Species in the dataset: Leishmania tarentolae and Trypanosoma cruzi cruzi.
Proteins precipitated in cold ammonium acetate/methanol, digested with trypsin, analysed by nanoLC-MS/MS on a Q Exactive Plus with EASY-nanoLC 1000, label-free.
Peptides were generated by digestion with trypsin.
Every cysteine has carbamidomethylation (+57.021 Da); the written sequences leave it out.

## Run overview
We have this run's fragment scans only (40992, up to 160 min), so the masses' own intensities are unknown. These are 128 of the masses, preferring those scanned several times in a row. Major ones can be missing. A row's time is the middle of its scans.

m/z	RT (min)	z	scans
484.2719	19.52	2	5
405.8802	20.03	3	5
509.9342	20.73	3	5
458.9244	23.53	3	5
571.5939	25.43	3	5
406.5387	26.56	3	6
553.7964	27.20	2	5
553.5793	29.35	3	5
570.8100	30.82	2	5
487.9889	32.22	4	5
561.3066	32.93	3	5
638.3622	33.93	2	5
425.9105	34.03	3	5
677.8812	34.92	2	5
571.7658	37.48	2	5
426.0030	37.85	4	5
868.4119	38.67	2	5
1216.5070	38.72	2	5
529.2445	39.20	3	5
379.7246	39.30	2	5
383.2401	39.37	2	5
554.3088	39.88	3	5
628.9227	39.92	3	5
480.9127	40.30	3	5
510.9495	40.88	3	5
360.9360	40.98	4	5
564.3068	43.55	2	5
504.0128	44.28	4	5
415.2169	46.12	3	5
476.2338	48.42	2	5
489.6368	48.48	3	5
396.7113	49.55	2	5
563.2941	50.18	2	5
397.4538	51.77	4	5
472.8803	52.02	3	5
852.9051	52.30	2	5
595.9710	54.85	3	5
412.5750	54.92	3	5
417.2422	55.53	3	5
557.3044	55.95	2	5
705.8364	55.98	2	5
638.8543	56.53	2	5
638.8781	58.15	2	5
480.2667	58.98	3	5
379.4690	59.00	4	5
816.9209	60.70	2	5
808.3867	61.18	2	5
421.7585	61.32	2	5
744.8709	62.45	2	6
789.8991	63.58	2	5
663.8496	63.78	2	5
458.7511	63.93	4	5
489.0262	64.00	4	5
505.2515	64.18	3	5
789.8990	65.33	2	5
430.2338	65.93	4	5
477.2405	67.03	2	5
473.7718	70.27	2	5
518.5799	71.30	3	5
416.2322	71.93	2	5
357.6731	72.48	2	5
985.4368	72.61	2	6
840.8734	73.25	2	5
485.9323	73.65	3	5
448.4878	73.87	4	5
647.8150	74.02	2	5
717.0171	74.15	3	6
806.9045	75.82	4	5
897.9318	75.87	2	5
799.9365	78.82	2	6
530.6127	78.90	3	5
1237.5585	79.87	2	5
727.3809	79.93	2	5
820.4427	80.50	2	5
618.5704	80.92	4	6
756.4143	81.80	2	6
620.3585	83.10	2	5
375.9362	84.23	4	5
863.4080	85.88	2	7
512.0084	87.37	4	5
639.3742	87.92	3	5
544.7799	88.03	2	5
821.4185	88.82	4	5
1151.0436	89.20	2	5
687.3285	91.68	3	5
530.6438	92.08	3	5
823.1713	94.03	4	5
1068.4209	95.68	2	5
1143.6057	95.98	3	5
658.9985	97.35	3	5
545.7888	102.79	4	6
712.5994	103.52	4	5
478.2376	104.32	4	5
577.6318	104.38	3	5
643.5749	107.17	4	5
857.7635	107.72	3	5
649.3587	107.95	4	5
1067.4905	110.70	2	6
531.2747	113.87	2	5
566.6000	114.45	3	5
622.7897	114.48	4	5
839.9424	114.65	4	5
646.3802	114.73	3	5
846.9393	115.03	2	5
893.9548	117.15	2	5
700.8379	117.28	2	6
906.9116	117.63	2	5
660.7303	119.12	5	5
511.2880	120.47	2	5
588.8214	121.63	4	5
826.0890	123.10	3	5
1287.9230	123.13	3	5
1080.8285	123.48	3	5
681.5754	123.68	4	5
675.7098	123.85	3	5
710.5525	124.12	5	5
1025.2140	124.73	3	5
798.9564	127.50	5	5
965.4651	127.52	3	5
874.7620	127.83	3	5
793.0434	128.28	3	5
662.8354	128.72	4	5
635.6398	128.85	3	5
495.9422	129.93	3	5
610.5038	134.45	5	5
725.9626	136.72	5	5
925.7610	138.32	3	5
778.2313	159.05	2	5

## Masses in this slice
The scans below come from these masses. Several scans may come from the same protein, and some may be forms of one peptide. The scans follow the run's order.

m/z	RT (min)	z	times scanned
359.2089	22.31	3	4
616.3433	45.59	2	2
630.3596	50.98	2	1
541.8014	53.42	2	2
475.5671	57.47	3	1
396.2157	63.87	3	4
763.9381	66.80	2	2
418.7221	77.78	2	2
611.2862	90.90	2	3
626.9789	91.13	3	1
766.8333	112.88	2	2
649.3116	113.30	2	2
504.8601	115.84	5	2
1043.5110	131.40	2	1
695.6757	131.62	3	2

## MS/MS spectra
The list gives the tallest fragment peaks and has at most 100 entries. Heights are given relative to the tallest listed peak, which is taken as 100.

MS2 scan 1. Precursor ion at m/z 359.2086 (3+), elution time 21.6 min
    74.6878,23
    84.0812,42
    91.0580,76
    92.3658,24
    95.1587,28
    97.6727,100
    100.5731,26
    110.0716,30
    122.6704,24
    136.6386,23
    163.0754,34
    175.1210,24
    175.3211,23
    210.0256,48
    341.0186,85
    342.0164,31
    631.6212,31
Candidates, best first: no reliable match

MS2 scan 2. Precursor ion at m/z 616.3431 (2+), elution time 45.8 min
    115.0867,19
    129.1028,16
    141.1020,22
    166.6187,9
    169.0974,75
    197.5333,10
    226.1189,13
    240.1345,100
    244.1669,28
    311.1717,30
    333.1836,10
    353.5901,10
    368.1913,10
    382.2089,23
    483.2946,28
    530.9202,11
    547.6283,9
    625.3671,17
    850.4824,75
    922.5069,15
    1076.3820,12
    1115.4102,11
Candidates, best first:
#1 AAPAAPQAAPAAPK - 85%
#2 APAAAPQAAPAAPK - 5%
The peaks leave doubt about the order of one residue pair.
Source protein: 3-hydroxyacyl-CoA dehydrogenase C-terminal domain-containing protein (LtaPh_3504161, A0A640KU42)
Fragment annotation, assuming the first:
ion	m/z
a2	115.0867
y1-H2O	129.1028
int. AP-CO	141.1020
int. AP	169.0974
int. PQ	226.1189
b3	240.1345
y2	244.1669
b4	311.1717
int. AAPQ	368.1913
b5	382.2089
y5	483.2946
y7	625.3671
y9	850.4824

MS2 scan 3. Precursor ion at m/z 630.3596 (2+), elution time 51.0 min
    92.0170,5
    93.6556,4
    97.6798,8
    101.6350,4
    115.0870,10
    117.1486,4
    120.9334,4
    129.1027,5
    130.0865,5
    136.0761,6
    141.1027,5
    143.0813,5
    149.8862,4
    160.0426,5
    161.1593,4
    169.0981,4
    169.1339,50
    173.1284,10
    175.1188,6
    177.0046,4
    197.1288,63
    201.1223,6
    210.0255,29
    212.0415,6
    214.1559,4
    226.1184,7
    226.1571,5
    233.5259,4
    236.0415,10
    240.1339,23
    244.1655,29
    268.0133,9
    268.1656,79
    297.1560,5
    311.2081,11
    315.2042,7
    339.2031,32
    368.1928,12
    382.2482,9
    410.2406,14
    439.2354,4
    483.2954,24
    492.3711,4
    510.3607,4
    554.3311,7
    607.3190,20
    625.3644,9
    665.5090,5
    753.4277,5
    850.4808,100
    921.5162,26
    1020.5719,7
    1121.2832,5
Candidates, best first:
#1 AAPVAPQAAPAAPK - 99%
Source protein: 3-hydroxyacyl-CoA dehydrogenase C-terminal domain-containing protein (LtaPh_3504161, A0A640KU42)
Fragment annotation:
ion	m/z
a2	115.0870
y1-H2O	129.1027
y1-NH3	130.0865
int. AP-CO	141.1027
b2	143.0813
int. AP	169.0981
int. PV-CO	169.1339
int. PV	197.1288
int. PQ	226.1184
y2-H2O	226.1571
b3	240.1339
y2	244.1655
int. APV	268.1656
int. APQ	297.1560
a4	311.2081
y3	315.2042
b4	339.2031
int. APQA	368.1928
a5	382.2482
b5	410.2406
y5	483.2954
y6	554.3311
y7	625.3644
y8	753.4277
y9	850.4808
y10	921.5162

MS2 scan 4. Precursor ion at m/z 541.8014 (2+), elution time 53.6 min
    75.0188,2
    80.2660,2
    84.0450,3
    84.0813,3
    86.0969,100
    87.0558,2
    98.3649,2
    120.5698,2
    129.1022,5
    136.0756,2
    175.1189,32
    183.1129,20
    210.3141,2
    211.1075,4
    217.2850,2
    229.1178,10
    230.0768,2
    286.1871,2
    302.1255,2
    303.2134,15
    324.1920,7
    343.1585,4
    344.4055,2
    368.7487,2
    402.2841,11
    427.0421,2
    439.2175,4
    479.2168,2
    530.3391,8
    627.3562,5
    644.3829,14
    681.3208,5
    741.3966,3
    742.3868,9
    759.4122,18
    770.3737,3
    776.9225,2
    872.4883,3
Candidates, best first:
#1 (-17.03)-QVLDNQVKR - 99%
Source protein: Uncharacterized protein (LtaPh_0700700, A0A640K9E5)
Fragment annotation:
ion	m/z
a1	84.0450
immonium K-NH3	84.0813
immonium L/I	86.0969
immonium N	87.0558
y1	175.1189
a2	183.1129
b2	211.1075
int. LD	229.1178
int. DN	230.0768
y2-NH3	286.1871
y2	303.2134
b3	324.1920
int. LDN	343.1585
y3	402.2841
b4	439.2175
y4	530.3391
y5-NH3	627.3562
y5	644.3829
b6	681.3208
y6-H2O	741.3966
y6-NH3	742.3868
y6	759.4122
y7	872.4883

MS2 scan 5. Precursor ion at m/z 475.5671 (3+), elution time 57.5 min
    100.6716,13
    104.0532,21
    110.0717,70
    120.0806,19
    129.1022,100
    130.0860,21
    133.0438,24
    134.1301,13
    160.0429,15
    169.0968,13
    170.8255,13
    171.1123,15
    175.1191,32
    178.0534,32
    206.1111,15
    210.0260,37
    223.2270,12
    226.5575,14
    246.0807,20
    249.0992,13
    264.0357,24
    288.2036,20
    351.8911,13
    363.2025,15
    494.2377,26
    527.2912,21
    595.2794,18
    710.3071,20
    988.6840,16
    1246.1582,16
Candidates, best first:
#1 LKEAICDTMTSR - 90%
Source protein: Transmembrane protein (LtaPh_2706600, A0A640KJ33)
Fragment annotation:
ion	m/z
immonium M	104.0532
immonium C(cam)	133.0438
y1	175.1191
y3	363.2025
y4	494.2377
y5	595.2794
y6	710.3071

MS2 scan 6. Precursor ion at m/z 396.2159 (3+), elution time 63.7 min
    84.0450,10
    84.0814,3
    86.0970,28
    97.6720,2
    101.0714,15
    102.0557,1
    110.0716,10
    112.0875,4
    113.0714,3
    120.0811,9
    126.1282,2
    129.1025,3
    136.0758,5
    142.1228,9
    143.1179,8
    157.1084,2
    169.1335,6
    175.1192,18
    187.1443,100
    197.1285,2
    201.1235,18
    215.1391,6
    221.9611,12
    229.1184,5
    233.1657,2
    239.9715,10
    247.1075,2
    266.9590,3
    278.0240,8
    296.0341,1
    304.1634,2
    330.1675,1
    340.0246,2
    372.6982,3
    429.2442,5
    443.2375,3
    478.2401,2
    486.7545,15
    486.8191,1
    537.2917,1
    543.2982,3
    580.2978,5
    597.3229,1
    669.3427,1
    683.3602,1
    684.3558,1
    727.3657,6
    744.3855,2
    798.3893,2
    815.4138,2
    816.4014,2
Candidates, best first:
#1 TIDIFHRER - 99%
Source protein: Uncharacterized protein (LtaPh_0700700, A0A640K9E5)
Fragment annotation:
ion	m/z
immonium E-H2O	84.0450
immonium L/I	86.0970
immonium E	102.0557
immonium H	110.0716
immonium R-NH3	112.0875
immonium F	120.0811
y1-H2O	157.1084
y1	175.1192
a2	187.1443
b2-H2O	197.1285
int. ID-CO	201.1235
b2	215.1391
int. ID	229.1184
y2	304.1634
b3	330.1675
y5 2+	372.6982
y6 2+	429.2442
y3-NH3	443.2375
y7-NH3 2+	478.2401
y7 2+	486.7545
y8 2+	543.2982
y4-NH3	580.2978
y4	597.3229
y5	744.3855

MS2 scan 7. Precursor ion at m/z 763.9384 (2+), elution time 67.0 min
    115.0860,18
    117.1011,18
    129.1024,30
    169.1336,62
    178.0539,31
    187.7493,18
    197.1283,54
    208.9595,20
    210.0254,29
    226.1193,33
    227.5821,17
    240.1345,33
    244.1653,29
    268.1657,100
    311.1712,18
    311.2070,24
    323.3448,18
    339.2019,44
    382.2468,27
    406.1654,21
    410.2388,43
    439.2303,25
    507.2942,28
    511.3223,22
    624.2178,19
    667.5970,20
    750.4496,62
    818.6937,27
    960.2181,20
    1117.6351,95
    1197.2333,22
Candidates, best first:
#1 AAPVAPQAAPAAPVAPK - 90%
Source protein: 3-hydroxyacyl-CoA dehydrogenase C-terminal domain-containing protein (LtaPh_3504161, A0A640KU42)
Fragment annotation:
ion	m/z
a2	115.0860
y1-H2O	129.1024
b3	240.1345
y2	244.1653
int. APV	268.1657
int. AAPA	311.1712
a4	311.2070
b4	339.2019
a5	382.2468
b5	410.2388
b6	507.2942
y5	511.3223
y8	750.4496
y12	1117.6351

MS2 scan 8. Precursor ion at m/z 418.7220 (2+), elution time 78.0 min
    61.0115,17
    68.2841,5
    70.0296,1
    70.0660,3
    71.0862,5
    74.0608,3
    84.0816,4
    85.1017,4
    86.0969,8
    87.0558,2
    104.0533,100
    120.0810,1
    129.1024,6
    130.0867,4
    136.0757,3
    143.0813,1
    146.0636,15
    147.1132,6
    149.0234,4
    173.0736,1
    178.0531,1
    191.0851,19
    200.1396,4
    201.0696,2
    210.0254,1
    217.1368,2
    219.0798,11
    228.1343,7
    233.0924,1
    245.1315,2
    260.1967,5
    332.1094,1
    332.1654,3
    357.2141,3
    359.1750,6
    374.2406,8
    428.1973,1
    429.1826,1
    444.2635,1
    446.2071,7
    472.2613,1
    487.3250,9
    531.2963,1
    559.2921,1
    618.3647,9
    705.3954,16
Candidates, best first:
#1 MSMLNIK - 99%
Source protein: Uncharacterized protein (LtaPh_0700700, A0A640K9E5)
Fragment annotation:
ion	m/z
immonium K-NH3	84.0816
immonium L/I	86.0969
immonium N	87.0558
immonium M	104.0533
y1-H2O	129.1024
y1-NH3	130.0867
y1	147.1132
a2	191.0851
int. LN-CO	200.1396
b2-H2O	201.0696
int. ML-CO	217.1368
b2	219.0798
int. LN	228.1343
int. ML	245.1315
y2	260.1967
b3-H2O	332.1094
int. SML	332.1654
y3-NH3	357.2141
int. MLN	359.1750
y3	374.2406
int. SMLN	446.2071
int. MLNI	472.2613
y4	487.3250
y5	618.3647
y6	705.3954

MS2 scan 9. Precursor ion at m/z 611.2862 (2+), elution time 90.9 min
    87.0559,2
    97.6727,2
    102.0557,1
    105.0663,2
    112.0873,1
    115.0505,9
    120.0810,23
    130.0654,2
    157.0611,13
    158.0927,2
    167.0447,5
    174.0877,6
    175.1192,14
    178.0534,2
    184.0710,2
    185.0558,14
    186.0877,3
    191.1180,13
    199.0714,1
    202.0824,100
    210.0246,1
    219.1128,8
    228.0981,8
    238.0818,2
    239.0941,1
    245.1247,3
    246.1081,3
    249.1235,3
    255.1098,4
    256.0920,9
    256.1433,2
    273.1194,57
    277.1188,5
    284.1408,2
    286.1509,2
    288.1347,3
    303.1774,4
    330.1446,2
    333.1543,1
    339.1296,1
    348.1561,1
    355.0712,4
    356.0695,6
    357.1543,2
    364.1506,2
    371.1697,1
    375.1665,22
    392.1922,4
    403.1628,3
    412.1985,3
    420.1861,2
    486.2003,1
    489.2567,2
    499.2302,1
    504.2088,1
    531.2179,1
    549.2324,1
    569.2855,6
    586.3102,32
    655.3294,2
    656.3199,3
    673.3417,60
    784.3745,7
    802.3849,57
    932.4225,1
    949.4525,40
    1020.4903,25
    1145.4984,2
Candidates, best first:
#1 SNAFESPWQR - 99%
Source protein: Uncharacterized protein (LtaPh_0700700, A0A640K9E5)
Fragment annotation:
ion	m/z
immonium N	87.0559
immonium E	102.0557
immonium R-NH3	112.0873
immonium F	120.0810
y1-NH3	158.0927
a2	174.0877
y1	175.1192
b2-H2O	184.0710
b2-NH3	185.0558
int. NA	186.0877
int. AF-CO	191.1180
b2	202.0824
int. AF	219.1128
a3	245.1247
int. FE-CO	249.1235
b3-H2O	255.1098
b3-NH3	256.0920
int. PW-CO	256.1433
b3	273.1194
int. FE	277.1188
int. PW	284.1408
y2-NH3	286.1509
y2	303.1774
int. AFE-H2O	330.1446
int. NAF	333.1543
int. AFE	348.1561
int. FES	364.1506
int. SPW	371.1697
a4	392.1922
b4-NH3	403.1628
int. PWQ	412.1985
b4	420.1861
y3	489.2567
int. SPWQ	499.2302
b5-H2O	531.2179
b5	549.2324
y4-NH3	569.2855
y4	586.3102
y5-H2O	655.3294
y5-NH3	656.3199
y5	673.3417
y6-H2O	784.3745
y6	802.3849
y7-NH3	932.4225
y7	949.4525
y8	1020.4903

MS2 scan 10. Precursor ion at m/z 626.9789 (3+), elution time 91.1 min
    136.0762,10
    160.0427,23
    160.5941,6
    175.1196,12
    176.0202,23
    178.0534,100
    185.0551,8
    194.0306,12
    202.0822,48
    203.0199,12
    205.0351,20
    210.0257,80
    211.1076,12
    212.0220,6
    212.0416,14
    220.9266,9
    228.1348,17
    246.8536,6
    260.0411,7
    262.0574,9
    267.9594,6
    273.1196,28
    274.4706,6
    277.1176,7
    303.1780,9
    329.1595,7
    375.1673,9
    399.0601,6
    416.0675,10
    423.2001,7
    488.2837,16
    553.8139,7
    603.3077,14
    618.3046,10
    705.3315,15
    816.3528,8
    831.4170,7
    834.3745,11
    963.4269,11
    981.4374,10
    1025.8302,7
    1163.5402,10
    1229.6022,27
Candidates, best first:
#1 VQEGVHPSDVDIDELAR - 90%
Source protein: Uncharacterized protein (LtaPh_2300700, A0A640KLT2)
Fragment annotation:
ion	m/z
y1	175.1196
b2-NH3	211.1076
b2	228.1348
y4	488.2837
y5	603.3077
y7	831.4170
b11	1163.5402
y11	1229.6022

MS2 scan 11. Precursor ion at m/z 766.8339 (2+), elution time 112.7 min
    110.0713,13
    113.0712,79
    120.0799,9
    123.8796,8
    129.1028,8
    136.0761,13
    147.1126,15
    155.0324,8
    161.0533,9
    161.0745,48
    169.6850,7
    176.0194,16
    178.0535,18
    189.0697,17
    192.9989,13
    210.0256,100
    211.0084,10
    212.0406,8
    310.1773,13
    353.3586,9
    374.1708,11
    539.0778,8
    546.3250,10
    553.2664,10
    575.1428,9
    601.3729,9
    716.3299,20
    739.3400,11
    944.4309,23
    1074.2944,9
Candidates, best first: none found

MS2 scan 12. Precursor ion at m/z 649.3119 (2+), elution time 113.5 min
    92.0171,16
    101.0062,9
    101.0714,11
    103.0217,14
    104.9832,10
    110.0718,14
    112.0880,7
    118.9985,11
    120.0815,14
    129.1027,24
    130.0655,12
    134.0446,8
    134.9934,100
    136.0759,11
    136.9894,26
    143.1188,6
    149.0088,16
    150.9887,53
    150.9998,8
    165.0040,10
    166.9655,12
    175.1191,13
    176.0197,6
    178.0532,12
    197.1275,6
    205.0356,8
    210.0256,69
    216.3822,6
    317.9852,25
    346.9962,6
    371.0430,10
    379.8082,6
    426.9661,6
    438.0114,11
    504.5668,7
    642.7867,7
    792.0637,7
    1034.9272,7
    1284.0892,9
Candidates, best first: unassigned

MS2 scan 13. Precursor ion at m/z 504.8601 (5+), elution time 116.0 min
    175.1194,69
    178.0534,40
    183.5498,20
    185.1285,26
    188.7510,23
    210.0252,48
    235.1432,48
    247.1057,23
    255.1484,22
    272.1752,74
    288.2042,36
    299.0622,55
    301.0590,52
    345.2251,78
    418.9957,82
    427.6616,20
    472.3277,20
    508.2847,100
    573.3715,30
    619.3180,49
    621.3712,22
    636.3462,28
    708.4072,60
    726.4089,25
Candidates, best first: no reliable match

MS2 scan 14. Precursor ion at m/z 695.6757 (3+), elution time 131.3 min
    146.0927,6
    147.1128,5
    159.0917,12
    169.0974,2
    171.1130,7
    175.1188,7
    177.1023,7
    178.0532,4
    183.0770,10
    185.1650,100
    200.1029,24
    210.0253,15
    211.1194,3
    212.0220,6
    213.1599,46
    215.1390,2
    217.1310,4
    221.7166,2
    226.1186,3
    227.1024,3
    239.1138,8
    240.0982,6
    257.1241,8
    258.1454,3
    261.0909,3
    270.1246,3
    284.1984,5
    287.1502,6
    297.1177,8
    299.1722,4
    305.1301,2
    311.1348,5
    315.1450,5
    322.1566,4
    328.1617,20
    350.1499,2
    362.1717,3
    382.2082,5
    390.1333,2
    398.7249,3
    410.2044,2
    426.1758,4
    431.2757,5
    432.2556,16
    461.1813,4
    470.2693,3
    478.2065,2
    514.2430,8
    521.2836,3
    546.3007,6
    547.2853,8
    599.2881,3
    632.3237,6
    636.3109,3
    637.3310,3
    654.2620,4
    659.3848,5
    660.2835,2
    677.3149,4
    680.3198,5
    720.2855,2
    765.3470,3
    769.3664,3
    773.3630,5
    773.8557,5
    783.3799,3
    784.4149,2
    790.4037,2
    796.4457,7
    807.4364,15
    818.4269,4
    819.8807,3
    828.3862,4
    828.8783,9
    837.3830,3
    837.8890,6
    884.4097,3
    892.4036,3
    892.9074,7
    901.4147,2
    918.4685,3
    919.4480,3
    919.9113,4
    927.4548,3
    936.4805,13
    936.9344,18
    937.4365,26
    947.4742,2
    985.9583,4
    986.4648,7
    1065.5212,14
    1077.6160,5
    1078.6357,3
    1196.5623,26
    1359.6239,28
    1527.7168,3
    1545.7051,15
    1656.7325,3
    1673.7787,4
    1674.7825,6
Candidates, best first:
#1 IVAQQWYMEELFDREK - 99%
Source protein: Uncharacterized protein (LtaPh_0700700, A0A640K9E5)
Fragment annotation:
ion	m/z
y1	147.1128
immonium W	159.0917
int. VA	171.1130
a2	185.1650
int. AQ	200.1029
b2	213.1599
int. QQ	257.1241
y2-H2O	258.1454
int. ME	261.0909
b3	284.1984
int. QW-CO	287.1502
int. VAQ	299.1722
int. QW	315.1450
int. WY-CO	322.1566
int. AQQ	328.1617
int. WY	350.1499
int. MEE	390.1333
y3	432.2556
int. QWY	478.2065
int. AQQW	514.2430
y4	547.2853
y10 2+	680.3198
y11 2+	773.3630
y6-NH3	790.4037
y6	807.4364
y12-H2O 2+	828.3862
y12-NH3 2+	828.8783
y12 2+	837.3830
y13-H2O 2+	892.4036
y13-NH3 2+	892.9074
y13 2+	901.4147
y7-H2O	918.4685
y7-NH3	919.4480
y7	936.4805
y14 2+	936.9344
y14 2+ iso1	937.4365
y15 2+	986.4648
y8	1065.5212
y9	1196.5623
y10	1359.6239
y11	1545.7051
y12-NH3	1656.7325
y12	1673.7787
y12 iso1	1674.7825

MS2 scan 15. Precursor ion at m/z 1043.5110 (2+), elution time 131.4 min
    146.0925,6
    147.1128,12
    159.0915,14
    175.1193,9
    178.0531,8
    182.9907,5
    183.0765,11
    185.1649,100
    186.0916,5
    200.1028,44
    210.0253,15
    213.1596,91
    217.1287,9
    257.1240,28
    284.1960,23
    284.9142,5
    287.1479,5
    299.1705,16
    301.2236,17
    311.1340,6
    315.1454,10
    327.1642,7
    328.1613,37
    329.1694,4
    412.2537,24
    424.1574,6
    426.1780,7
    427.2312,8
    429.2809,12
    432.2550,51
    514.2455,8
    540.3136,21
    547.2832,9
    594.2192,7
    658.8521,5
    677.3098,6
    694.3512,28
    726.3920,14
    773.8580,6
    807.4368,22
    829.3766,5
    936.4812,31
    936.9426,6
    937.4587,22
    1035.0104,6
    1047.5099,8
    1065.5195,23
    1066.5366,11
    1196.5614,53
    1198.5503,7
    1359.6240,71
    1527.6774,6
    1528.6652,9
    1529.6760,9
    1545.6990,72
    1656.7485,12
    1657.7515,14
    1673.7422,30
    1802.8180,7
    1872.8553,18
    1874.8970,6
Candidates, best first:
#1 IVAQQWYMEELFDREK at M+1 - 99%
Source protein: Uncharacterized protein (LtaPh_0700700, A0A640K9E5)
Fragment annotation:
ion	m/z
y1	147.1128
immonium W	159.0915
a2	185.1649
int. AQ	200.1028
b2	213.1596
int. QQ	257.1240
b3	284.1960
int. QW-CO	287.1479
int. VAQ	299.1705
int. QW	315.1454
int. AQQ	328.1613
b4	412.2537
int. VAQQ	427.2312
y3	432.2550
b5	540.3136
y4	547.2832
y5	694.3512
b6	726.3920
y6	807.4368
y7	936.4812
y8-H2O	1047.5099
y8	1065.5195
y9	1196.5614
y10	1359.6240
y11-NH3	1528.6652
y11-NH3 iso1	1529.6760
y11	1545.6990
y12-NH3	1656.7485
y12-NH3 iso1	1657.7515
y14	1872.8553

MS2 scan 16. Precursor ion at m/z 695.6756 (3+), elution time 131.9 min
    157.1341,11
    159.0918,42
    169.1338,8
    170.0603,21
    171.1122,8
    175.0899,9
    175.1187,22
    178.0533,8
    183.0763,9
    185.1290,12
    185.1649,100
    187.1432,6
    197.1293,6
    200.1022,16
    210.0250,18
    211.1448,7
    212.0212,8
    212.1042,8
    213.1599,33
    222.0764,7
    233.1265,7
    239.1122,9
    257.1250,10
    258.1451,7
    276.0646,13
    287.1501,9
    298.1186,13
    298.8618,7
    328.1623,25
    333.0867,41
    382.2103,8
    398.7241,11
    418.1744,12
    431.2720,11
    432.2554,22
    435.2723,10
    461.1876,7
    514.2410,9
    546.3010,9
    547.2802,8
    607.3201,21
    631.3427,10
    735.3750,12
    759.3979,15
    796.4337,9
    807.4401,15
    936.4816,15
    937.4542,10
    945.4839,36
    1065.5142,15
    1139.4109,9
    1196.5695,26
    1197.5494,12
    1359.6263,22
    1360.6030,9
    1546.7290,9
The same precursor as scan 14. Recurring here: that scan's b2, y3, y4, y6, y7, y8, y9 and y10.
Candidates, best first:
#1 IVAQQWYMEELFDREK - 99%
Source protein: Uncharacterized protein (LtaPh_0700700, A0A640K9E5)
Fragment annotation:
ion	m/z
immonium W	159.0918
a2	185.1649
b2	213.1599
y2-H2O	258.1451
int. AQQ	328.1623
y3	432.2554
int. AQQW	514.2410
y4	547.2802
y6	807.4401
y7	936.4816
y8	1065.5142
y9	1196.5695
y10	1359.6263

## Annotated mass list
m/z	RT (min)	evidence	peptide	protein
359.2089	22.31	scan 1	not assigned	-
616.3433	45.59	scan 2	AAPAAPQAAPAAPK	3-hydroxyacyl-CoA dehydrogenase C-terminal domain-containing protein (A0A640KU42)
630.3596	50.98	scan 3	AAPVAPQAAPAAPK	3-hydroxyacyl-CoA dehydrogenase C-terminal domain-containing protein (A0A640KU42)
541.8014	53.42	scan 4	(-17.03)-QVLDNQVKR	Uncharacterized protein (A0A640K9E5)
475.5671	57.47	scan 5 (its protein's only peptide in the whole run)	LKEAICDTMTSR	Transmembrane protein (A0A640KJ33) (rests on one peptide)
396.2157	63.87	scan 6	TIDIFHRER	Uncharacterized protein (A0A640K9E5)
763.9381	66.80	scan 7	AAPVAPQAAPAAPVAPK	3-hydroxyacyl-CoA dehydrogenase C-terminal domain-containing protein (A0A640KU42)
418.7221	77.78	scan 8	MSMLNIK	Uncharacterized protein (A0A640K9E5)
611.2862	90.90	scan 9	SNAFESPWQR	Uncharacterized protein (A0A640K9E5)
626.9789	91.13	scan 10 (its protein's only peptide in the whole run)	VQEGVHPSDVDIDELAR	Uncharacterized protein (A0A640KLT2) (rests on one peptide)
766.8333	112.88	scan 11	not assigned	-
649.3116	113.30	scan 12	not assigned	-
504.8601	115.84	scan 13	not assigned	-
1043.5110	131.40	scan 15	IVAQQWYMEELFDREK at M+1	Uncharacterized protein (A0A640K9E5)
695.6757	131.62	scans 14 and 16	IVAQQWYMEELFDREK	Uncharacterized protein (A0A640K9E5)

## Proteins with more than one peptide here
- Scans 2, 3 and 7: 3 peptides of 3-hydroxyacyl-CoA dehydrogenase C-terminal domain-containing protein (LtaPh_3504161, A0A640KU42). These scans cover residues 226-239, 278-291 and 575-591 of its 1901 residues.
- Scans 4, 6, 8, 9, 14, 15 and 16: 5 peptides of Uncharacterized protein (LtaPh_0700700, A0A640K9E5). These scans cover residues 156-190 and 199-214 of its 235 residues.